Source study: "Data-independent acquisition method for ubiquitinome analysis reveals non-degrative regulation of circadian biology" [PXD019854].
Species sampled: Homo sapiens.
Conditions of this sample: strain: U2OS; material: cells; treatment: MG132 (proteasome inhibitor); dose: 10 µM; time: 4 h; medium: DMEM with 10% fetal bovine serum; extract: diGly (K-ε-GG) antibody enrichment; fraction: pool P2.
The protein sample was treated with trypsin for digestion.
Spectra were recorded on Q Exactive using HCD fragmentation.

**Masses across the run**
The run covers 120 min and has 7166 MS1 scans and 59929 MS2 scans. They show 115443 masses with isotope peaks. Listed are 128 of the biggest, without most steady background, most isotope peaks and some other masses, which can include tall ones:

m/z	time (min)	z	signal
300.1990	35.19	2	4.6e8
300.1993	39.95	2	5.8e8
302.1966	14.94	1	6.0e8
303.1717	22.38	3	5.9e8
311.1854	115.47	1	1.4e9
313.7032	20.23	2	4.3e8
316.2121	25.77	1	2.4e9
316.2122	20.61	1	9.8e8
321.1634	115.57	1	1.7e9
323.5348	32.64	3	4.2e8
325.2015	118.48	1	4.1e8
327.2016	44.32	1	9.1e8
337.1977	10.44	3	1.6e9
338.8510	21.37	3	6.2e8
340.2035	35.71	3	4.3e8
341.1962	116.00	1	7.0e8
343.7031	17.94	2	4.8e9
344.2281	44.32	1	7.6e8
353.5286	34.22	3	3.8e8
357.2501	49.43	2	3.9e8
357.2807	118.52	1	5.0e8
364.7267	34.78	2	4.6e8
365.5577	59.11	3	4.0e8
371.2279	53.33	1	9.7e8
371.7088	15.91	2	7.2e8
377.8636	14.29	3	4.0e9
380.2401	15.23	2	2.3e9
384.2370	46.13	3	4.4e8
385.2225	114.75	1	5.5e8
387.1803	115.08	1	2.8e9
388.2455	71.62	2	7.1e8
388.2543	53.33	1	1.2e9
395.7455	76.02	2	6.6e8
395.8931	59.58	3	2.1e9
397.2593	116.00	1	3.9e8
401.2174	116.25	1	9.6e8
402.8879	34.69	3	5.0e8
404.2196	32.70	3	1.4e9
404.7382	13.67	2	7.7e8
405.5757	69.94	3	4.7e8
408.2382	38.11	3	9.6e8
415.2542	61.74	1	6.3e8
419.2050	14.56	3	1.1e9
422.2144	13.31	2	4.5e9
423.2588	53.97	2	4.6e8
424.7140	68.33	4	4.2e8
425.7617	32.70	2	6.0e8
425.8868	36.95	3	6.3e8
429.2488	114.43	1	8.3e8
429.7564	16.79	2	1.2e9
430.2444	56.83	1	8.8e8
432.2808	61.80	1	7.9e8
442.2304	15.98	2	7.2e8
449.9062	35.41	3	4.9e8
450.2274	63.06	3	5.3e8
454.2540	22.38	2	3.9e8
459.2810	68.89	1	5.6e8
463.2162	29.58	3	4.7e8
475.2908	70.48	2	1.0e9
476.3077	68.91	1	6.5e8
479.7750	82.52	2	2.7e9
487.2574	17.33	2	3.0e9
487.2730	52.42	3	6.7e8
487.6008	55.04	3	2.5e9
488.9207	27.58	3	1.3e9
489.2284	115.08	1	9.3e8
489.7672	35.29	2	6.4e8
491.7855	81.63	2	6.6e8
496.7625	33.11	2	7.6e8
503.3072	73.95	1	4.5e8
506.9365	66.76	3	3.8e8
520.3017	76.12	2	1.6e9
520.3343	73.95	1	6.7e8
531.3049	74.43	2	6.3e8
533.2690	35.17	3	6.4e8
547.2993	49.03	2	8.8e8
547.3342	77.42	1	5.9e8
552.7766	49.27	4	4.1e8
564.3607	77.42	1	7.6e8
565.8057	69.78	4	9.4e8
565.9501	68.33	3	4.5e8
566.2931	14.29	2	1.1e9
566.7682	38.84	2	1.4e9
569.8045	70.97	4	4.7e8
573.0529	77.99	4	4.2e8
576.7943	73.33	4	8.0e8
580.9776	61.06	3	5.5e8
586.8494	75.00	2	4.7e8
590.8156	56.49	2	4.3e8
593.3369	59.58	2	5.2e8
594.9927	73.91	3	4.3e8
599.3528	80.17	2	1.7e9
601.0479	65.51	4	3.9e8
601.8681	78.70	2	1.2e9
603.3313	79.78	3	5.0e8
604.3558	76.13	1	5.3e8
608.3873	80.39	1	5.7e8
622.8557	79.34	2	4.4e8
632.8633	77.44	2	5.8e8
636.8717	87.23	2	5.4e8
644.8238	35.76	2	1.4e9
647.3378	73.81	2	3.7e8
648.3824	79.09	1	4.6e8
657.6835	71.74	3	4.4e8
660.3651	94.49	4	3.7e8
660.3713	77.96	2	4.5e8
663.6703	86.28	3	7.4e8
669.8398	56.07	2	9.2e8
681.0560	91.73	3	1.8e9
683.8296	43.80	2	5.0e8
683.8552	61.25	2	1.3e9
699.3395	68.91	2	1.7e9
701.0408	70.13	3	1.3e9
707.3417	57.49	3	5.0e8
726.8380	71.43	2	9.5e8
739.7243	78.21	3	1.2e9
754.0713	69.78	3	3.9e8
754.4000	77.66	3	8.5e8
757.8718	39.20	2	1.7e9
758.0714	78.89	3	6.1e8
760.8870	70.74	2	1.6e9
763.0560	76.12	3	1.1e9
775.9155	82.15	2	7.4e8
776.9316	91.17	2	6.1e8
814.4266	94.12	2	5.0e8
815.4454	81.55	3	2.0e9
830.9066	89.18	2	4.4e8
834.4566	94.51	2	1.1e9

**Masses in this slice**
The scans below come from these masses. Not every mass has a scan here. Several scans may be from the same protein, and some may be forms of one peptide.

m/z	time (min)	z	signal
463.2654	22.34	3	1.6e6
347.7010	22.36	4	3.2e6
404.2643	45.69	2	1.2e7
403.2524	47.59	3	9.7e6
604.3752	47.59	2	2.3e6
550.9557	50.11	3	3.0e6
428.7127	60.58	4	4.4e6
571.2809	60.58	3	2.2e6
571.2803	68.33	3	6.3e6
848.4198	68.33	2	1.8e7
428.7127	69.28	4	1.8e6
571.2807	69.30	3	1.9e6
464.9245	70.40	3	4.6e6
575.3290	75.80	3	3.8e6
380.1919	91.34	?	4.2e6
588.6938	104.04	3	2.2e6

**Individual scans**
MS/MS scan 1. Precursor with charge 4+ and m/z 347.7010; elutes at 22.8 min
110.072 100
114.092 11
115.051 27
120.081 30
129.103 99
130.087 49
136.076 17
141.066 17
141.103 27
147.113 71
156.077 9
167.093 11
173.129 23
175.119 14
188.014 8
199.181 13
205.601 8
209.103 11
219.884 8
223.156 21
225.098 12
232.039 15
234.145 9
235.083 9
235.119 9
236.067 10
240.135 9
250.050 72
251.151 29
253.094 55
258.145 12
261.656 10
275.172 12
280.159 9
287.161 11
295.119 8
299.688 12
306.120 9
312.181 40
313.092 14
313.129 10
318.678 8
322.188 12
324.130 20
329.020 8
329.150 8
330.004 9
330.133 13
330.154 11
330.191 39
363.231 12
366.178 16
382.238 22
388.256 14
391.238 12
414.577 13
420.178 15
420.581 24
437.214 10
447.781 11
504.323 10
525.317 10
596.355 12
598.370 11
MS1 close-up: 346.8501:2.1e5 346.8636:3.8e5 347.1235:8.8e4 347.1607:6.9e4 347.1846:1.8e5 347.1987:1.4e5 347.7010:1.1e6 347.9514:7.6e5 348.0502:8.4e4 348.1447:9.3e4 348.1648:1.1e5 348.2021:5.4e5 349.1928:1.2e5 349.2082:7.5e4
Call: ADHLLK[GG]AHLQK
Assignment confidence: 99%
From: Glycine--tRNA ligase (GARS1, P41250)
Assigned peaks:
110.072 100 immonium H
114.092 11 unknown
115.051 27 unknown
120.081 30 unknown
129.103 99 y1-H2O+
130.087 49 y1-NH3+
136.076 17 unknown
141.066 17 unknown
141.103 27 unknown
147.113 71 y1+
156.077 9 unknown
167.093 11 unknown
173.129 23 unknown
175.119 14 unknown
188.014 8 unknown
199.181 13 unknown
205.601 8 unknown
209.103 11 unknown
219.884 8 unknown
223.156 21 unknown
225.098 12 unknown
232.039 15 unknown
234.145 9 unknown
235.083 9 unknown
235.119 9 unknown
236.067 10 unknown
240.135 9 unknown
250.050 72 unknown
251.151 29 unknown
253.094 55 unknown
258.145 12 y2-NH3+
261.656 10 unknown
275.172 12 y2+
280.159 9 unknown
287.161 11 unknown
295.119 8 unknown
299.688 12 unknown
306.120 9 b3-H2O+
312.181 40 unknown
313.092 14 unknown
313.129 10 unknown
318.678 8 unknown
322.188 12 int AHL
324.130 20 b3+
329.020 8 unknown
329.150 8 unknown
330.004 9 unknown
330.133 13 unknown
330.154 11 unknown
330.191 39 unknown
363.231 12 unknown
366.178 16 int DHL
382.238 22 unknown
388.256 14 y3+
391.238 12 unknown
414.577 13 unknown
420.178 15 unknown
420.581 24 unknown
437.214 10 b4+
447.781 11 unknown
504.323 10 unknown
525.317 10 y4+
596.355 12 y5+
598.370 11 unknown

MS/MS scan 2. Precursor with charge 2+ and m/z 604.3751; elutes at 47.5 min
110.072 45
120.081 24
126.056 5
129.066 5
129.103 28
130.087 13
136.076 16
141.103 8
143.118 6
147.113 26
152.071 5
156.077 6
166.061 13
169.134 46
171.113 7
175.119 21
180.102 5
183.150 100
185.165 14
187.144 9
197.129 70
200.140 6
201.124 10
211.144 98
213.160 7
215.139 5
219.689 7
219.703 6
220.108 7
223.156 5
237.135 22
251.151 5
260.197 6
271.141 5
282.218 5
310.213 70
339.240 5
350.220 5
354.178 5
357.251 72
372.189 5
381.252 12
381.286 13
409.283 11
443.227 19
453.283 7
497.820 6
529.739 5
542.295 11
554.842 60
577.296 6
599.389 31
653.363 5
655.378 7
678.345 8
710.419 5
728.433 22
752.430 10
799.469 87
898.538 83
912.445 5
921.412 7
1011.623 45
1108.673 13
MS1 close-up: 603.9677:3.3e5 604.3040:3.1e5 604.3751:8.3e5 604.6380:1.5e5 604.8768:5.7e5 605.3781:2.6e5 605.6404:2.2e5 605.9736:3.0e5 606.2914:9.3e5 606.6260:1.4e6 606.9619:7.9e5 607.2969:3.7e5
Call: VPLVAEK[GG]PLK
Assignment confidence: 99%
From: Glycine--tRNA ligase (GARS1, P41250)
Assigned peaks:
110.072 45 unknown
120.081 24 unknown
126.056 5 unknown
129.066 5 unknown
129.103 28 y1-H2O+
130.087 13 y1-NH3+
136.076 16 unknown
141.103 8 unknown
143.118 6 int VA-CO
147.113 26 y1+
152.071 5 unknown
156.077 6 unknown
166.061 13 unknown
169.134 46 a2+
171.113 7 int VA
175.119 21 unknown
180.102 5 unknown
183.150 100 int PL-CO
185.165 14 int LV-CO
187.144 9 unknown
197.129 70 b2+
200.140 6 unknown
201.124 10 unknown
211.144 98 int PL
213.160 7 int LV
215.139 5 unknown
219.689 7 unknown
219.703 6 unknown
220.108 7 unknown
223.156 5 unknown
237.135 22 unknown
251.151 5 unknown
260.197 6 y2+
271.141 5 unknown
282.218 5 a3+
310.213 70 b3+
339.240 5 y3-H2O+
350.220 5 unknown
354.178 5 int EK[GG]-H2O
357.251 72 y3+
372.189 5 int EK[GG]
381.252 12 int PLVA
381.286 13 a4+
409.283 11 b4+
443.227 19 int AEK[GG]
453.283 7 int K[GG]PL
497.820 6 unknown
529.739 5 unknown
542.295 11 int VAEK[GG]
554.842 60 y9++
577.296 6 unknown
599.389 31 y4+
653.363 5 unknown
655.378 7 unknown
678.345 8 unknown
710.419 5 y5-H2O+
728.433 22 y5+
752.430 10 int PLVAEK[GG]
799.469 87 y6+
898.538 83 y7+
912.445 5 unknown
921.412 7 unknown
1011.623 45 y8+
1108.673 13 y9+

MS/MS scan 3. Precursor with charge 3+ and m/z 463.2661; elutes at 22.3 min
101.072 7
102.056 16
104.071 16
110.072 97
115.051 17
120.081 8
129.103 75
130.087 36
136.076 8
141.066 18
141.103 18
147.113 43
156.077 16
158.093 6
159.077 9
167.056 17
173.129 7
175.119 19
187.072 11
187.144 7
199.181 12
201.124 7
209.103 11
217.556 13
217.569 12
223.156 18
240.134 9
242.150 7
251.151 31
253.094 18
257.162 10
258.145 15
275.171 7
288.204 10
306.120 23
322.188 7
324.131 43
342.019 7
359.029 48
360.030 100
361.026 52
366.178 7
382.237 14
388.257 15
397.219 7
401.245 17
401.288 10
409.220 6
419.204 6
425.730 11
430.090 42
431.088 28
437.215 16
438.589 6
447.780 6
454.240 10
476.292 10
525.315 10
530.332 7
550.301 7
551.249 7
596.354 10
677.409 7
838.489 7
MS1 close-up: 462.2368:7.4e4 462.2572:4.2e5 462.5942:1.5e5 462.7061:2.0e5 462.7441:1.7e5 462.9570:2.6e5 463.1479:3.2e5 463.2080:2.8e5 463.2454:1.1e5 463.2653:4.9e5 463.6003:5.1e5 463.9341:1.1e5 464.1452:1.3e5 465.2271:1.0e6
The same neutral mass as scan 1, in a different charge state. Shared peaks include scan 1's b3+, b4+, y1+, y2+, y3+, y4+ and y5+.
Call: ADHLLK[GG]AHLQK
Assignment confidence: 99%
From: Glycine--tRNA ligase (GARS1, P41250)
Assigned peaks:
101.072 7 immonium Q
102.056 16 unknown
104.071 16 unknown
110.072 97 immonium H
115.051 17 unknown
120.081 8 unknown
129.103 75 y1-H2O+
130.087 36 y1-NH3+
136.076 8 unknown
141.066 18 unknown
141.103 18 unknown
147.113 43 y1+
156.077 16 unknown
158.093 6 unknown
159.077 9 a2+
167.056 17 unknown
173.129 7 unknown
175.119 19 unknown
187.072 11 b2+
187.144 7 unknown
199.181 12 unknown
201.124 7 unknown
209.103 11 unknown
217.556 13 unknown
217.569 12 unknown
223.156 18 unknown
240.134 9 unknown
242.150 7 unknown
251.151 31 unknown
253.094 18 unknown
257.162 10 y2-H2O+
258.145 15 y2-NH3+
275.171 7 y2+
288.204 10 unknown
306.120 23 b3-H2O+
322.188 7 int AHL
324.131 43 b3+
342.019 7 unknown
359.029 48 unknown
360.030 100 unknown
361.026 52 unknown
366.178 7 int DHL
382.237 14 unknown
388.257 15 y3+
397.219 7 unknown
401.245 17 y9+++
401.288 10 unknown
409.220 6 a4+
419.204 6 b4-H2O+
425.730 11 unknown
430.090 42 unknown
431.088 28 unknown
437.215 16 b4+
438.589 6 unknown
447.780 6 unknown
454.240 10 unknown
476.292 10 y7++
525.315 10 y4+
530.332 7 unknown
550.301 7 b5+
551.249 7 unknown
596.354 10 y5+
677.409 7 unknown
838.489 7 y6+

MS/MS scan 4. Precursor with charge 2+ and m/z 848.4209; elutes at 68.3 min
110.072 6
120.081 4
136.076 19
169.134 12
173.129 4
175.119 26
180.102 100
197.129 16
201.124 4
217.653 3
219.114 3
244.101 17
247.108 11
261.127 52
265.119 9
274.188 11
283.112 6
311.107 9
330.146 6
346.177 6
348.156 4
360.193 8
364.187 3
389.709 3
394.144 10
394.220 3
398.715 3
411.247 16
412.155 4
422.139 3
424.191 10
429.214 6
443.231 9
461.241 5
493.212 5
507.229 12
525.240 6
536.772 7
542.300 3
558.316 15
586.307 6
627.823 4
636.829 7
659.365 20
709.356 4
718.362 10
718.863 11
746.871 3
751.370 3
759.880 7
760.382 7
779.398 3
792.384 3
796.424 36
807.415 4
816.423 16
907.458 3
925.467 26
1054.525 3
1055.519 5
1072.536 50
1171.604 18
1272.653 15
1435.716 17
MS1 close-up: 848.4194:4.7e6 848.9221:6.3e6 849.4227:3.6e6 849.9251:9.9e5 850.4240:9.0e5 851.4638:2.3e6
Call: IM[Oxidation]YTVFEHTFHVR
Assignment confidence: 99%
From: Glycine--tRNA ligase (GARS1, P41250)
Assigned peaks:
110.072 6 immonium H
120.081 4 immonium F
136.076 19 immonium Y
169.134 12 unknown
173.129 4 int TV-CO
175.119 26 y1+
180.102 100 unknown
197.129 16 b2-CH4SO+
201.124 4 int TV
217.653 3 unknown
219.114 3 unknown
244.101 17 unknown
247.108 11 int YT-H2O
261.127 52 b2+
265.119 9 int YT
274.188 11 y2+
283.112 6 int M[Oxidation]Y-CO
311.107 9 int M[Oxidation]Y
330.146 6 unknown
346.177 6 int YTV-H2O
348.156 4 unknown
360.193 8 b3-CH4SO+
364.187 3 int YTV
389.709 3 y6-H2O++
394.144 10 int M[Oxidation]YT-H2O
394.220 3 y3-NH3+
398.715 3 y6++
411.247 16 y3+
412.155 4 int M[Oxidation]YT
422.139 3 unknown
424.191 10 b3+
429.214 6 unknown
443.231 9 unknown
461.241 5 b4-CH4SO+
493.212 5 unknown
507.229 12 b4-H2O+
525.240 6 b4+
536.772 7 y8++
542.300 3 unknown
558.316 15 y4+
586.307 6 y9++
627.823 4 y10-H2O++
636.829 7 y10++
659.365 20 y5+
709.356 4 y11-H2O++
718.362 10 y11++
718.863 11 y11++ iso1
746.871 3 unknown
751.370 3 unknown
759.880 7 unknown
760.382 7 unknown
779.398 3 y6-NH3+
792.384 3 unknown
796.424 36 y6+
807.415 4 unknown
816.423 16 p-CH4SO++
907.458 3 y7-H2O+
925.467 26 y7+
1054.525 3 y8-H2O+
1055.519 5 unknown
1072.536 50 y8+
1171.604 18 y9+
1272.653 15 y10+
1435.716 17 y11+

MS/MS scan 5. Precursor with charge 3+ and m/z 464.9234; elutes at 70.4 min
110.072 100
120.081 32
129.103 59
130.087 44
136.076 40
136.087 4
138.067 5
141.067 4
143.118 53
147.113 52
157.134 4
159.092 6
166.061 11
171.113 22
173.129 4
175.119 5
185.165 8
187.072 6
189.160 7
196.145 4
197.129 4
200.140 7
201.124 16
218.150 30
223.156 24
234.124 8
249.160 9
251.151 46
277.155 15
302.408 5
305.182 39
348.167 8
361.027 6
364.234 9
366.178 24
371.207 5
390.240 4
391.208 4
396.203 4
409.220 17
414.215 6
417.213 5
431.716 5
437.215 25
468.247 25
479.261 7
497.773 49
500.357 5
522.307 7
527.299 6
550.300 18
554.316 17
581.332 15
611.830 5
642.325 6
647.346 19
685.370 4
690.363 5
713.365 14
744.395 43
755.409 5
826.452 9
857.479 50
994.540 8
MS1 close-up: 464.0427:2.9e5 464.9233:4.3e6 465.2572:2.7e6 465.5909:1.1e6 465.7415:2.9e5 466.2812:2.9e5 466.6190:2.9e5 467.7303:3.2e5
Call: VADLHLYLYSAK
Assignment confidence: 99%
From: Glycine--tRNA ligase (GARS1, P41250)
Assigned peaks:
110.072 100 immonium H
120.081 32 unknown
129.103 59 y1-H2O+
130.087 44 y1-NH3+
136.076 40 immonium Y
136.087 4 unknown
138.067 5 unknown
141.067 4 unknown
143.118 53 a2+
147.113 52 y1+
157.134 4 unknown
159.092 6 unknown
166.061 11 unknown
171.113 22 b2+
173.129 4 unknown
175.119 5 unknown
185.165 8 unknown
187.072 6 int AD
189.160 7 unknown
196.145 4 unknown
197.129 4 unknown
200.140 7 y2-H2O+
201.124 16 y2-NH3+
218.150 30 y2+
223.156 24 int LH-CO
234.124 8 unknown
249.160 9 int LY-CO
251.151 46 int LH
277.155 15 int LY
302.408 5 unknown
305.182 39 y3+
348.167 8 unknown
361.027 6 unknown
364.234 9 int LHL
366.178 24 int DLH
371.207 5 unknown
390.240 4 int LYL
391.208 4 unknown
396.203 4 unknown
409.220 17 unknown
414.215 6 int HLY
417.213 5 unknown
431.716 5 unknown
437.215 25 int ADLH
468.247 25 y4+
479.261 7 int DLHL
497.773 49 y8++
500.357 5 unknown
522.307 7 unknown
527.299 6 int LHLY
550.300 18 unknown
554.316 17 y9++
581.332 15 y5+
611.830 5 y10++
642.325 6 unknown
647.346 19 y11++
685.370 4 unknown
690.363 5 unknown
713.365 14 unknown
744.395 43 y6+
755.409 5 unknown
826.452 9 unknown
857.479 50 y7+
994.540 8 y8+

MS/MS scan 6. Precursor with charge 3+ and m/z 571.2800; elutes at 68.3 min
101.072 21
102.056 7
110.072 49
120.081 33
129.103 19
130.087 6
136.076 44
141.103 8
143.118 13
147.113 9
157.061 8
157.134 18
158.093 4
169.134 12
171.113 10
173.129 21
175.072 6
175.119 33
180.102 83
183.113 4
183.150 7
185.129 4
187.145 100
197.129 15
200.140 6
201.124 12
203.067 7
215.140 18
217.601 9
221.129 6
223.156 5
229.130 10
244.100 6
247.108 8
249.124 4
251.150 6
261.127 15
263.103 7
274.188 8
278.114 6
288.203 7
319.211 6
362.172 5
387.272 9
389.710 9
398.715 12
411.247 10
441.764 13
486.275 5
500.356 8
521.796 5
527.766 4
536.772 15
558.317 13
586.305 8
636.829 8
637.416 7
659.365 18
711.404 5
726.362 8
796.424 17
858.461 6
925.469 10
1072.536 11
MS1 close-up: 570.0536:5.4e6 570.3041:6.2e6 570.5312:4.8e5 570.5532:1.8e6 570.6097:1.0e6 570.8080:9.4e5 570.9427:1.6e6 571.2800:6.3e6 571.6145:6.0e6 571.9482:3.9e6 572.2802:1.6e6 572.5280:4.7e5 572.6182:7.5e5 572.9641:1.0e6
Call: none found

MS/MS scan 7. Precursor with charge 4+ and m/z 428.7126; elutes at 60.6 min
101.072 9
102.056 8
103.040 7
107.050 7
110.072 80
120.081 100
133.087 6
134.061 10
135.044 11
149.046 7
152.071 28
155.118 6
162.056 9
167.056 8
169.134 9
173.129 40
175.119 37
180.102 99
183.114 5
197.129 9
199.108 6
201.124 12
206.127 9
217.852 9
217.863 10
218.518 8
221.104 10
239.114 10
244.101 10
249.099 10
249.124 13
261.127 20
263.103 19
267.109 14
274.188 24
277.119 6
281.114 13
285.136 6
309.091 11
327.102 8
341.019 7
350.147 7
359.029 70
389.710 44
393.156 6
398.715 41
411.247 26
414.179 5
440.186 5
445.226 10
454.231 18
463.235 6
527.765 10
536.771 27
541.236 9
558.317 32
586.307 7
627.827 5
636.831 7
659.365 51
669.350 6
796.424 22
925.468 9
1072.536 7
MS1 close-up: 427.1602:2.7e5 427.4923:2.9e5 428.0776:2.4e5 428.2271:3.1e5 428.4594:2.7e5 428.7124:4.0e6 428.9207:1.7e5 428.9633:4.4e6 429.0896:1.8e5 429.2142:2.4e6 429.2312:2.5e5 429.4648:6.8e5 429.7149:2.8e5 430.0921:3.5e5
Compared with scan 4, this peptide measures about 15.99 Da heavier. The peaks in common include that scan's y5+, y6+, y6++, y7+, y8+, y8++, y9++ and y10++. Moved by the same mass: scan 4's b2+ to 277.119, b3+ to 440.186, b4+ to 541.236.
Call: IM[Dioxidation]YTVFEHTFHVR
Assignment confidence: 85%
Other candidates: something unlisted (confidence 15%)
From: Glycine--tRNA ligase (GARS1, P41250)
Assigned peaks:
101.072 9 unknown
102.056 8 immonium E
103.040 7 unknown
107.050 7 unknown
110.072 80 immonium H
120.081 100 immonium F
133.087 6 unknown
134.061 10 unknown
135.044 11 unknown
149.046 7 unknown
152.071 28 unknown
155.118 6 unknown
162.056 9 unknown
167.056 8 unknown
169.134 9 unknown
173.129 40 int TV-CO
175.119 37 y1+
180.102 99 unknown
183.114 5 int TV-H2O
197.129 9 unknown
199.108 6 unknown
201.124 12 int TV
206.127 9 y3++
217.852 9 unknown
217.863 10 unknown
218.518 8 unknown
221.104 10 int HT-H2O
239.114 10 int HT
244.101 10 unknown
249.099 10 int EH-H2O
249.124 13 int TF
261.127 20 unknown
263.103 19 unknown
267.109 14 int EH
274.188 24 y2+
277.119 6 b2+
281.114 13 unknown
285.136 6 int FH
309.091 11 unknown
327.102 8 int M[Dioxidation]Y
341.019 7 unknown
350.147 7 unknown
359.029 70 unknown
389.710 44 y6-H2O++
393.156 6 unknown
398.715 41 y6++
411.247 26 y3+
414.179 5 int FEH
440.186 5 b3+
445.226 10 unknown
454.231 18 y7-H2O++
463.235 6 y7++
527.765 10 y8-H2O++
536.771 27 y8++
541.236 9 b4+
558.317 32 y4+
586.307 7 y9++
627.827 5 y10-H2O++
636.831 7 y10++
659.365 51 y5+
669.350 6 unknown
796.424 22 y6+
925.468 9 y7+
1072.536 7 y8+

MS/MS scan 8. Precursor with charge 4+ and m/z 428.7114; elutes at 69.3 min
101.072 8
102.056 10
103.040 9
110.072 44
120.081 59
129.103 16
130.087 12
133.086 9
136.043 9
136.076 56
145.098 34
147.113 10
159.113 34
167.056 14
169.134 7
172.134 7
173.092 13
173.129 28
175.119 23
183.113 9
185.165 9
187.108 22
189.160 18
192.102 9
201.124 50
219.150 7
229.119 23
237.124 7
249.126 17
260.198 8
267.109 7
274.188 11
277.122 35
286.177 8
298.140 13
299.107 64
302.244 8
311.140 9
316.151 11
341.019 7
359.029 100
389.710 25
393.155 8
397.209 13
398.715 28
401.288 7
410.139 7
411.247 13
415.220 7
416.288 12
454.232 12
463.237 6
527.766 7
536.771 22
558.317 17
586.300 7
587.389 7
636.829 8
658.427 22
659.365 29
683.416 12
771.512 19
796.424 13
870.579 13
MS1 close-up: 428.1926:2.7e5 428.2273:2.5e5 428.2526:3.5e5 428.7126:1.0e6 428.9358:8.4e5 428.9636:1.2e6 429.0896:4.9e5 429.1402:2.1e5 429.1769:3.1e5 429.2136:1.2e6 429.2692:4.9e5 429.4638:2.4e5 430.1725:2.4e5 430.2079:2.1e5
Same precursor as scan 7, but 9 min later. Recurring here: scan 7's y4+, y5+, y6+, y6++, y7++, y8++, y9++ and y10++.
Call: IM[Dioxidation]YTVFEHTFHVR
Assignment confidence: 85%
Other candidates: something unlisted (confidence 15%)
From: Glycine--tRNA ligase (GARS1, P41250)
Assigned peaks:
101.072 8 unknown
102.056 10 immonium E
103.040 9 unknown
110.072 44 immonium H
120.081 59 immonium F
129.103 16 unknown
130.087 12 unknown
133.086 9 unknown
136.043 9 unknown
136.076 56 immonium Y
145.098 34 unknown
147.113 10 unknown
159.113 34 unknown
167.056 14 unknown
169.134 7 unknown
172.134 7 unknown
173.092 13 unknown
173.129 28 unknown
175.119 23 y1+
183.113 9 unknown
185.165 9 unknown
187.108 22 unknown
189.160 18 unknown
192.102 9 unknown
201.124 50 unknown
219.150 7 unknown
229.119 23 unknown
237.124 7 unknown
249.126 17 a2+
260.198 8 unknown
267.109 7 unknown
274.188 11 y2+
277.122 35 b2+
286.177 8 unknown
298.140 13 unknown
299.107 64 unknown
302.244 8 unknown
311.140 9 unknown
316.151 11 unknown
341.019 7 unknown
359.029 100 unknown
389.710 25 y6-H2O++
393.155 8 unknown
397.209 13 unknown
398.715 28 y6++
401.288 7 unknown
410.139 7 unknown
411.247 13 y3+
415.220 7 unknown
416.288 12 unknown
454.232 12 y7-H2O++
463.237 6 y7++
527.766 7 y8-H2O++
536.771 22 y8++
558.317 17 y4+
586.300 7 y9++
587.389 7 unknown
636.829 8 y10++
658.427 22 unknown
659.365 29 y5+
683.416 12 unknown
771.512 19 unknown
796.424 13 y6+
870.579 13 unknown

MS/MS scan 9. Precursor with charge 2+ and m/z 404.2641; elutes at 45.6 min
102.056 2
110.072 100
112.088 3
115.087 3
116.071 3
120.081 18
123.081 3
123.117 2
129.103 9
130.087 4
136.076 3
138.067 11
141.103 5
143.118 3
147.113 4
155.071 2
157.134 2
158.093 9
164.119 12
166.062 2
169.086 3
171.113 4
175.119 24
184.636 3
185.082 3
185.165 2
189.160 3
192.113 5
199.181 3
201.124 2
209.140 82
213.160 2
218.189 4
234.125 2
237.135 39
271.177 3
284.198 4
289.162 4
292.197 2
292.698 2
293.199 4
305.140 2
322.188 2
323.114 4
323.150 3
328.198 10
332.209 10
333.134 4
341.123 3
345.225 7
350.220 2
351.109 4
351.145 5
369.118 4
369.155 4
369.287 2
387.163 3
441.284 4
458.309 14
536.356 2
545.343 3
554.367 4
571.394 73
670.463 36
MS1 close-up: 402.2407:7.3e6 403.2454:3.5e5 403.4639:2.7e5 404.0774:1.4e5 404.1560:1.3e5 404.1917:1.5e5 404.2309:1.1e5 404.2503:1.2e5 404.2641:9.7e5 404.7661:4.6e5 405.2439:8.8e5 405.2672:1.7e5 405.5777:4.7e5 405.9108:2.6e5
Call: HVLLGLR
Assignment confidence: 80%
Other candidates: something unlisted (confidence 20%)
From: FERM domain-containing protein 8 (FRMD8, Q9BZ67), if the peptide is right
Assigned peaks:
102.056 2 unknown
110.072 100 immonium H
112.088 3 immonium R-NH3
115.087 3 unknown
116.071 3 unknown
120.081 18 unknown
123.081 3 unknown
123.117 2 unknown
129.103 9 unknown
130.087 4 unknown
136.076 3 unknown
138.067 11 unknown
141.103 5 unknown
143.118 3 int LG-CO
147.113 4 unknown
155.071 2 unknown
157.134 2 unknown
158.093 9 y1-NH3+
164.119 12 unknown
166.062 2 unknown
169.086 3 unknown
171.113 4 int LG
175.119 24 y1+
184.636 3 unknown
185.082 3 unknown
185.165 2 int VL-CO
189.160 3 unknown
192.113 5 unknown
199.181 3 unknown
201.124 2 unknown
209.140 82 a2+
213.160 2 int VL
218.189 4 unknown
234.125 2 unknown
237.135 39 b2+
271.177 3 y2-NH3+
284.198 4 int LLG
289.162 4 unknown
292.197 2 unknown
292.698 2 unknown
293.199 4 unknown
305.140 2 unknown
322.188 2 unknown
323.114 4 unknown
323.150 3 unknown
328.198 10 y3-NH3+
332.209 10 b3-H2O+
333.134 4 unknown
341.123 3 unknown
345.225 7 y3+
350.220 2 b3+
351.109 4 unknown
351.145 5 unknown
369.118 4 unknown
369.155 4 unknown
369.287 2 unknown
387.163 3 unknown
441.284 4 y4-NH3+
458.309 14 y4+
536.356 2 unknown
545.343 3 unknown
554.367 4 y5-NH3+
571.394 73 y5+
670.463 36 y6+

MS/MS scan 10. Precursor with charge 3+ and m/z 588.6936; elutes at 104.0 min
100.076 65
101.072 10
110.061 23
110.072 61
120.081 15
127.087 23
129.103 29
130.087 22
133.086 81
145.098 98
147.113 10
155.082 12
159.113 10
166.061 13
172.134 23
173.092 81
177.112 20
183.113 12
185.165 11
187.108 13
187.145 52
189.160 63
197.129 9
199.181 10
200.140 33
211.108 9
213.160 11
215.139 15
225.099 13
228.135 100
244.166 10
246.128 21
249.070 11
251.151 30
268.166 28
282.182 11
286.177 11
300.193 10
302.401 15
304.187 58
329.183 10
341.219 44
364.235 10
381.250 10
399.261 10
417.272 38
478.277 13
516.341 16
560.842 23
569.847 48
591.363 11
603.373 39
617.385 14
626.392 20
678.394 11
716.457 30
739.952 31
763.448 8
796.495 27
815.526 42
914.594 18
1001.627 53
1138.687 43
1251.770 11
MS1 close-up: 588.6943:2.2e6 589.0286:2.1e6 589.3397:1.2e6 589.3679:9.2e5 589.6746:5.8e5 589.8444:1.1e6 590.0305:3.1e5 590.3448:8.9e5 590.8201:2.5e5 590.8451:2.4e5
Call: ATKVP[Oxidation]LVAEKPLKEPK
Assignment confidence: 70%
Other candidates: something unlisted (confidence 30%)
From: Glycine--tRNA ligase (GARS1, P41250), if the peptide is right
Assigned peaks:
100.076 65 unknown
101.072 10 unknown
110.061 23 unknown
110.072 61 unknown
120.081 15 unknown
127.087 23 unknown
129.103 29 y1-H2O+
130.087 22 y1-NH3+
133.086 81 unknown
145.098 98 a2+
147.113 10 y1+
155.082 12 b2-H2O+
159.113 10 unknown
166.061 13 unknown
172.134 23 unknown
173.092 81 b2+
177.112 20 unknown
183.113 12 unknown
185.165 11 unknown
187.108 13 y3++
187.145 52 unknown
189.160 63 unknown
197.129 9 unknown
199.181 10 unknown
200.140 33 unknown
211.108 9 unknown
213.160 11 unknown
215.139 15 unknown
225.099 13 unknown
228.135 100 unknown
244.166 10 y2+
246.128 21 unknown
249.070 11 unknown
251.151 30 unknown
268.166 28 unknown
282.182 11 unknown
286.177 11 unknown
300.193 10 unknown
302.401 15 unknown
304.187 58 unknown
329.183 10 int AEK
341.219 44 int KVP[Oxidation]
364.235 10 unknown
381.250 10 unknown
399.261 10 unknown
417.272 38 unknown
478.277 13 unknown
516.341 16 unknown
560.842 23 y10-H2O++
569.847 48 y10++
591.363 11 unknown
603.373 39 unknown
617.385 14 y11-H2O++
626.392 20 b6+
678.394 11 unknown
716.457 30 unknown
739.952 31 unknown
763.448 8 unknown
796.495 27 b8+
815.526 42 unknown
914.594 18 unknown
1001.627 53 unknown
1138.687 43 y10+
1251.770 11 y11+

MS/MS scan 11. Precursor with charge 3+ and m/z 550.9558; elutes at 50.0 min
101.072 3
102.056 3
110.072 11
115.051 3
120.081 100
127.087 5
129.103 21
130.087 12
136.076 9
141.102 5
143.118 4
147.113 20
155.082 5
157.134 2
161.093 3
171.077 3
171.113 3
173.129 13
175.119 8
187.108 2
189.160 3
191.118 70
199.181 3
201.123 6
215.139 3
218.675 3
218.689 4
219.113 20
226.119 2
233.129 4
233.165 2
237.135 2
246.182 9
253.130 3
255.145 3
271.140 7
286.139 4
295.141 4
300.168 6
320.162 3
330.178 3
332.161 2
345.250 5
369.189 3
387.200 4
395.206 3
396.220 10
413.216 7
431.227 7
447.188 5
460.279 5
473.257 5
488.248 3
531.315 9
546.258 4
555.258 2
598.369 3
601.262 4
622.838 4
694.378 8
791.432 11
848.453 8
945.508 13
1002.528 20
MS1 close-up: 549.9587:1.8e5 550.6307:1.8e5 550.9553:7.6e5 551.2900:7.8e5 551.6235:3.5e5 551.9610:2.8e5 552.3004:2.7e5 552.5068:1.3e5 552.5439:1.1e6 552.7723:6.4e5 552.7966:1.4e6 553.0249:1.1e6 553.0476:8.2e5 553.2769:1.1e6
Call: AFTSK[GG]GPGPYADVVK
Assignment confidence: 99%
From: Proto-oncogene tyrosine-protein kinase ROS (ROS1, P08922)
Assigned peaks:
101.072 3 unknown
102.056 3 unknown
110.072 11 unknown
115.051 3 unknown
120.081 100 immonium F
127.087 5 int GP-CO
129.103 21 y1-H2O+
130.087 12 y1-NH3+
136.076 9 immonium Y
141.102 5 unknown
143.118 4 unknown
147.113 20 y1+
155.082 5 int GP
157.134 2 unknown
161.093 3 unknown
171.077 3 unknown
171.113 3 unknown
173.129 13 y3++
175.119 8 unknown
187.108 2 unknown
189.160 3 unknown
191.118 70 a2+
199.181 3 unknown
201.123 6 unknown
215.139 3 unknown
218.675 3 unknown
218.689 4 unknown
219.113 20 b2+
226.119 2 unknown
233.129 4 unknown
233.165 2 unknown
237.135 2 unknown
246.182 9 y2+
253.130 3 unknown
255.145 3 unknown
271.140 7 unknown
286.139 4 int ADV
295.141 4 unknown
300.168 6 int K[GG]G
320.162 3 b3+
330.178 3 int SK[GG]
332.161 2 int PYA
345.250 5 y3+
369.189 3 int SK[GG]G-H2O
387.200 4 int SK[GG]G
395.206 3 unknown
396.220 10 y7++
413.216 7 int TSK[GG]-H2O
431.227 7 int TSK[GG]
447.188 5 int PYAD
460.279 5 y4+
473.257 5 y9++
488.248 3 int TSK[GG]G
531.315 9 y5+
546.258 4 int PYADV
555.258 2 unknown
598.369 3 unknown
601.262 4 int PGPYAD
622.838 4 y11++
694.378 8 y6+
791.432 11 y7+
848.453 8 y8+
945.508 13 y9+
1002.528 20 y10+

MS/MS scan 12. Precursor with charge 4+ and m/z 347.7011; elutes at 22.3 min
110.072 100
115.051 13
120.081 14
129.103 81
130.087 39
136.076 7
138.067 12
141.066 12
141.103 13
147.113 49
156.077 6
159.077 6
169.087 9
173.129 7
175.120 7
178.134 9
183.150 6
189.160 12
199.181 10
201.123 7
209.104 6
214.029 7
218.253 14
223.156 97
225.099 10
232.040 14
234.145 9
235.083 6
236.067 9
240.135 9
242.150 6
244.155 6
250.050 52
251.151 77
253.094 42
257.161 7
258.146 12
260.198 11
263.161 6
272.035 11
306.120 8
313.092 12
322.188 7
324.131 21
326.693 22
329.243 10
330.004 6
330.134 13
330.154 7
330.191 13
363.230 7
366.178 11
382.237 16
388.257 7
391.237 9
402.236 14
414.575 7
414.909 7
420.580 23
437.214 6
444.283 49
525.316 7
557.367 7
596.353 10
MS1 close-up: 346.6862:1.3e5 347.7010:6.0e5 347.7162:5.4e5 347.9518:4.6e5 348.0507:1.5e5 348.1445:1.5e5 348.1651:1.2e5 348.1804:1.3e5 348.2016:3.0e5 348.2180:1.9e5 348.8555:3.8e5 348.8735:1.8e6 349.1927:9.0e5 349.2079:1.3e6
The same precursor as scan 1. Shared peaks include that scan's b3+, b4+, y1+, y3+, y4+ and y5+.
Call: ADHLLK[GG]AHLQK
Assignment confidence: 99%
From: Glycine--tRNA ligase (GARS1, P41250)
Assigned peaks:
110.072 100 immonium H
115.051 13 unknown
120.081 14 unknown
129.103 81 y1-H2O+
130.087 39 y1-NH3+
136.076 7 unknown
138.067 12 unknown
141.066 12 unknown
141.103 13 unknown
147.113 49 y1+
156.077 6 unknown
159.077 6 a2+
169.087 9 unknown
173.129 7 unknown
175.120 7 unknown
178.134 9 unknown
183.150 6 unknown
189.160 12 unknown
199.181 10 unknown
201.123 7 unknown
209.104 6 unknown
214.029 7 unknown
218.253 14 unknown
223.156 97 unknown
225.099 10 unknown
232.040 14 unknown
234.145 9 unknown
235.083 6 unknown
236.067 9 unknown
240.135 9 unknown
242.150 6 unknown
244.155 6 unknown
250.050 52 unknown
251.151 77 unknown
253.094 42 unknown
257.161 7 y2-H2O+
258.146 12 y2-NH3+
260.198 11 unknown
263.161 6 y4++
272.035 11 unknown
306.120 8 b3-H2O+
313.092 12 unknown
322.188 7 int AHL
324.131 21 b3+
326.693 22 unknown
329.243 10 unknown
330.004 6 unknown
330.134 13 unknown
330.154 7 unknown
330.191 13 unknown
363.230 7 unknown
366.178 11 int DHL
382.237 16 unknown
388.257 7 y3+
391.237 9 unknown
402.236 14 unknown
414.575 7 unknown
414.909 7 unknown
420.580 23 unknown
437.214 6 b4+
444.283 49 unknown
525.316 7 y4+
557.367 7 unknown
596.353 10 y5+

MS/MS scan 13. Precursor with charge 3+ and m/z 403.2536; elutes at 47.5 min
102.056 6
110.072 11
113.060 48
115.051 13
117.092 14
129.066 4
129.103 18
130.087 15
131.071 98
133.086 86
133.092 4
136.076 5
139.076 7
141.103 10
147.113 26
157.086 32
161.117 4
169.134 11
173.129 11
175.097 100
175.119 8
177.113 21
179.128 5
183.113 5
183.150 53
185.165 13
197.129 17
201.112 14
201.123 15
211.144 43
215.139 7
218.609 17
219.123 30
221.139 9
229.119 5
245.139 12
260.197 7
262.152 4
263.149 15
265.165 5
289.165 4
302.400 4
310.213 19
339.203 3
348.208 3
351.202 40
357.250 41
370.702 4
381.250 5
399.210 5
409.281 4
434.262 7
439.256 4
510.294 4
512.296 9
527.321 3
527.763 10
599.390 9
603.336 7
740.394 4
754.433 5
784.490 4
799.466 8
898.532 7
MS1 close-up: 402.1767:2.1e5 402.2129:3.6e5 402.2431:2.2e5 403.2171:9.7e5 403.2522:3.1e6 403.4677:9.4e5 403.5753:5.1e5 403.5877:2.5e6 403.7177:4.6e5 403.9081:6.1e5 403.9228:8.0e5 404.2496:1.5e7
The same neutral mass as scan 2, in a different charge state and at about the same time. The peaks in common include scan 2's b3+, b4+, y1+, y2+, y3+, y4+, y6+ and y7+.
Call: VPLVAEK[GG]PLK
Assignment confidence: 99%
From: Glycine--tRNA ligase (GARS1, P41250)
Assigned peaks:
102.056 6 immonium E
110.072 11 unknown
113.060 48 unknown
115.051 13 unknown
117.092 14 unknown
129.066 4 unknown
129.103 18 y1-H2O+
130.087 15 y1-NH3+
131.071 98 unknown
133.086 86 unknown
133.092 4 unknown
136.076 5 unknown
139.076 7 unknown
141.103 10 unknown
147.113 26 y1+
157.086 32 unknown
161.117 4 unknown
169.134 11 a2+
173.129 11 unknown
175.097 100 unknown
175.119 8 unknown
177.113 21 unknown
179.128 5 y3++
183.113 5 unknown
183.150 53 unknown
185.165 13 unknown
197.129 17 b2+
201.112 14 unknown
201.123 15 unknown
211.144 43 unknown
215.139 7 unknown
218.609 17 unknown
219.123 30 unknown
221.139 9 unknown
229.119 5 unknown
245.139 12 unknown
260.197 7 y2+
262.152 4 unknown
263.149 15 unknown
265.165 5 unknown
289.165 4 unknown
302.400 4 unknown
310.213 19 b3+
339.203 3 unknown
348.208 3 unknown
351.202 40 unknown
357.250 41 y3+
370.702 4 unknown
381.250 5 unknown
399.210 5 unknown
409.281 4 b4+
434.262 7 unknown
439.256 4 unknown
510.294 4 unknown
512.296 9 unknown
527.321 3 unknown
527.763 10 unknown
599.390 9 y4+
603.336 7 unknown
740.394 4 unknown
754.433 5 unknown
784.490 4 unknown
799.466 8 y6+
898.532 7 y7+

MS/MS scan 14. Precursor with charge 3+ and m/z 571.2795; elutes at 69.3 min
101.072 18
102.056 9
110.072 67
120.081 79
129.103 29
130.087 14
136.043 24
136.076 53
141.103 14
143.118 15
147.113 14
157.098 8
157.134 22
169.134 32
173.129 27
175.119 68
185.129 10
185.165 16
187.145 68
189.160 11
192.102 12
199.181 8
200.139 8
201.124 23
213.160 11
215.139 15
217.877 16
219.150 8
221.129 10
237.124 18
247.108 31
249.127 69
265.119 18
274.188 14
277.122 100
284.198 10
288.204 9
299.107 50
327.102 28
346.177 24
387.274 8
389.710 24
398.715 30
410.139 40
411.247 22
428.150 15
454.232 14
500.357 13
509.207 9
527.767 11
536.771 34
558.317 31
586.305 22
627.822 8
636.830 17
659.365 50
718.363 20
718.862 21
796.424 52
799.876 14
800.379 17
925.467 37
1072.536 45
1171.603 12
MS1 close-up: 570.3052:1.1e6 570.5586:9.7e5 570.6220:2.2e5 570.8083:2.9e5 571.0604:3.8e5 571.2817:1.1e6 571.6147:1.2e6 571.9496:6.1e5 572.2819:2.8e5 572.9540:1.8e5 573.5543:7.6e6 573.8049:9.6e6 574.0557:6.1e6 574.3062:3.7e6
Same neutral mass as scan 8, at another charge and at about the same time. The peaks in common include that scan's y3+, y4+, y5+, y6+, y6++, y8++, y9++ and y10++.
Call: IM[Dioxidation]YTVFEHTFHVR
Assignment confidence: 90%
From: Glycine--tRNA ligase (GARS1, P41250)
Assigned peaks:
101.072 18 unknown
102.056 9 immonium E
110.072 67 immonium H
120.081 79 immonium F
129.103 29 unknown
130.087 14 unknown
136.043 24 unknown
136.076 53 immonium Y
141.103 14 unknown
143.118 15 unknown
147.113 14 unknown
157.098 8 unknown
157.134 22 unknown
169.134 32 unknown
173.129 27 int TV-CO
175.119 68 y1+
185.129 10 unknown
185.165 16 unknown
187.145 68 unknown
189.160 11 unknown
192.102 12 unknown
199.181 8 unknown
200.139 8 unknown
201.124 23 int TV
213.160 11 unknown
215.139 15 unknown
217.877 16 unknown
219.150 8 unknown
221.129 10 unknown
237.124 18 int YT-CO
247.108 31 int YT-H2O
249.127 69 a2+
265.119 18 int YT
274.188 14 y2+
277.122 100 b2+
284.198 10 unknown
288.204 9 unknown
299.107 50 int M[Dioxidation]Y-CO
327.102 28 int M[Dioxidation]Y
346.177 24 unknown
387.274 8 unknown
389.710 24 y6-H2O++
398.715 30 y6++
410.139 40 int M[Dioxidation]YT-H2O
411.247 22 y3+
428.150 15 int M[Dioxidation]YT
454.232 14 y7-H2O++
500.357 13 unknown
509.207 9 unknown
527.767 11 y8-H2O++
536.771 34 y8++
558.317 31 y4+
586.305 22 y9++
627.822 8 y10-H2O++
636.830 17 y10++
659.365 50 y5+
718.363 20 y11++
718.862 21 y11++ iso1
796.424 52 y6+
799.876 14 y12++
800.379 17 y12++ iso1
925.467 37 y7+
1072.536 45 y8+
1171.603 12 y9+

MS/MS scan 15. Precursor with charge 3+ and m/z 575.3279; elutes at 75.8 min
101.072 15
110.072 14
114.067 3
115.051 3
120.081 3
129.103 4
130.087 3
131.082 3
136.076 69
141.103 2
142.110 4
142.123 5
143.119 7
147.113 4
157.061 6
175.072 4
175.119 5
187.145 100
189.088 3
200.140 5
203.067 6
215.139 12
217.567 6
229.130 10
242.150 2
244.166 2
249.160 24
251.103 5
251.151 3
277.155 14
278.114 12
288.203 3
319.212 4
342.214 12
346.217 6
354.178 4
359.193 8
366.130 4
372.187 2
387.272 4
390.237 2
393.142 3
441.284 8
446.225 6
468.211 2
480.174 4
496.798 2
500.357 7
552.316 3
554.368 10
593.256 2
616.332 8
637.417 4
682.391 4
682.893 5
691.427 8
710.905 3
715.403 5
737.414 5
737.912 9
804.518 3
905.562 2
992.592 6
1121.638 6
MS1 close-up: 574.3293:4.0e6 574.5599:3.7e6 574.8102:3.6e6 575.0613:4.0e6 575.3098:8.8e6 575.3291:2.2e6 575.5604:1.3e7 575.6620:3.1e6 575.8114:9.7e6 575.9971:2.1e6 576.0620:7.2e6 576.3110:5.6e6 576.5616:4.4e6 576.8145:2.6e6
Call: IYLYLTK[GG]VGISPDK
Assignment confidence: 99%
From: Glycine--tRNA ligase (GARS1, P41250)
Assigned peaks:
101.072 15 unknown
110.072 14 unknown
114.067 3 unknown
115.051 3 unknown
120.081 3 unknown
129.103 4 y1-H2O+
130.087 3 y1-NH3+
131.082 3 unknown
136.076 69 immonium Y
141.103 2 unknown
142.110 4 unknown
142.123 5 unknown
143.119 7 unknown
147.113 4 y1+
157.061 6 unknown
175.072 4 unknown
175.119 5 unknown
187.145 100 unknown
189.088 3 unknown
200.140 5 unknown
203.067 6 unknown
215.139 12 unknown
217.567 6 unknown
229.130 10 unknown
242.150 2 unknown
244.166 2 unknown
249.160 24 a2+
251.103 5 unknown
251.151 3 unknown
277.155 14 b2+
278.114 12 unknown
288.203 3 unknown
319.212 4 unknown
342.214 12 unknown
346.217 6 unknown
354.178 4 unknown
359.193 8 y3+
366.130 4 unknown
372.187 2 unknown
387.272 4 unknown
390.237 2 b3+
393.142 3 unknown
441.284 8 unknown
446.225 6 y4+
468.211 2 unknown
480.174 4 unknown
496.798 2 unknown
500.357 7 unknown
552.316 3 unknown
554.368 10 unknown
593.256 2 unknown
616.332 8 y6+
637.417 4 unknown
682.391 4 unknown
682.893 5 unknown
691.427 8 unknown
710.905 3 unknown
715.403 5 y7+
737.414 5 unknown
737.912 9 unknown
804.518 3 unknown
905.562 2 unknown
992.592 6 unknown
1121.638 6 unknown

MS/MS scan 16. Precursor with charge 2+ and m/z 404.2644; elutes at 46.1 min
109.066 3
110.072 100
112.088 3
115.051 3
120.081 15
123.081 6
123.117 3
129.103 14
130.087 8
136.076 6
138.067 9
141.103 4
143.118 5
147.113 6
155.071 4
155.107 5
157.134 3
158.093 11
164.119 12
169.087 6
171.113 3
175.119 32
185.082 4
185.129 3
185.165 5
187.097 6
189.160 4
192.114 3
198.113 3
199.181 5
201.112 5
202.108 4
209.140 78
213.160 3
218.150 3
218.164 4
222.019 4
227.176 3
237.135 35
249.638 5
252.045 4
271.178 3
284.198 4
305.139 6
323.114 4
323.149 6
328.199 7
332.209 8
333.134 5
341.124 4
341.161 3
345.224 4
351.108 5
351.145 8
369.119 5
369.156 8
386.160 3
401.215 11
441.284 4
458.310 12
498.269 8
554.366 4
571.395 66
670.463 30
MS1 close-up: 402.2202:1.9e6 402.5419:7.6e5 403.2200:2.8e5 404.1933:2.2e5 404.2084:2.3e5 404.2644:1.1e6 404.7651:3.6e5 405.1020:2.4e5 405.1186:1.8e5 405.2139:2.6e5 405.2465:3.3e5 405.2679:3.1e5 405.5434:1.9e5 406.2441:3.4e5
Call: HVLLGLR
Assignment confidence: 90%
From: FERM domain-containing protein 8 (FRMD8, Q9BZ67)
Assigned peaks:
109.066 3 unknown
110.072 100 immonium H
112.088 3 immonium R-NH3
115.051 3 unknown
120.081 15 unknown
123.081 6 unknown
123.117 3 unknown
129.103 14 unknown
130.087 8 unknown
136.076 6 unknown
138.067 9 unknown
141.103 4 unknown
143.118 5 int LG-CO
147.113 6 unknown
155.071 4 unknown
155.107 5 unknown
157.134 3 unknown
158.093 11 y1-NH3+
164.119 12 unknown
169.087 6 unknown
171.113 3 int LG
175.119 32 y1+
185.082 4 unknown
185.129 3 unknown
185.165 5 int VL-CO
187.097 6 unknown
189.160 4 unknown
192.114 3 unknown
198.113 3 unknown
199.181 5 int LL-CO
201.112 5 unknown
202.108 4 unknown
209.140 78 a2+
213.160 3 int VL
218.150 3 unknown
218.164 4 unknown
222.019 4 unknown
227.176 3 int LL
237.135 35 b2+
249.638 5 unknown
252.045 4 unknown
271.178 3 y2-NH3+
284.198 4 int LLG
305.139 6 unknown
323.114 4 unknown
323.149 6 unknown
328.199 7 y3-NH3+
332.209 8 b3-H2O+
333.134 5 unknown
341.124 4 unknown
341.161 3 unknown
345.224 4 y3+
351.108 5 unknown
351.145 8 unknown
369.119 5 unknown
369.156 8 unknown
386.160 3 unknown
401.215 11 unknown
441.284 4 y4-NH3+
458.310 12 y4+
498.269 8 unknown
554.366 4 y5-NH3+
571.395 66 y5+
670.463 30 y6+

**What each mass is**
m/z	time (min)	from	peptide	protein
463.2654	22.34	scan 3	ADHLLK[GG]AHLQK	GARS1
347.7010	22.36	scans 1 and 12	ADHLLK[GG]AHLQK	GARS1
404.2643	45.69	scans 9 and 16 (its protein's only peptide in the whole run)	HVLLGLR	FRMD8 (rests on one peptide)
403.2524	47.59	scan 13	VPLVAEK[GG]PLK	GARS1
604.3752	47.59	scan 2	VPLVAEK[GG]PLK	GARS1
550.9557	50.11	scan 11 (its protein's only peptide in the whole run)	AFTSK[GG]GPGPYADVVK	ROS1 (rests on one peptide)
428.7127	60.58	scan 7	IM[Dioxidation]YTVFEHTFHVR	GARS1
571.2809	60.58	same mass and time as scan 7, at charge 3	IM[Dioxidation]YTVFEHTFHVR	GARS1
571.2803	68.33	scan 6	unlabelled	-
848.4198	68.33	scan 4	IM[Oxidation]YTVFEHTFHVR	GARS1
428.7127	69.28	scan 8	IM[Dioxidation]YTVFEHTFHVR	GARS1
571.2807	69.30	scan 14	IM[Dioxidation]YTVFEHTFHVR	GARS1
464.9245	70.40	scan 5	VADLHLYLYSAK	GARS1
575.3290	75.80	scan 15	IYLYLTK[GG]VGISPDK	GARS1
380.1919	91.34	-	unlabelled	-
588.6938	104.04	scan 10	ATKVP[Oxidation]LVAEKPLKEPK (uncertain)	GARS1, if the peptide is right

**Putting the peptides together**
- Scans 1, 2, 3, 4, 5, 7, 8, 12, 13, 14 and 15: 5 peptides of Glycine--tRNA ligase (GARS1, P41250). These scans cover residues 214-224, 368-379, 413-426, 478-487 and 584-596 of its 739 residues. Scan 10 may belong here too.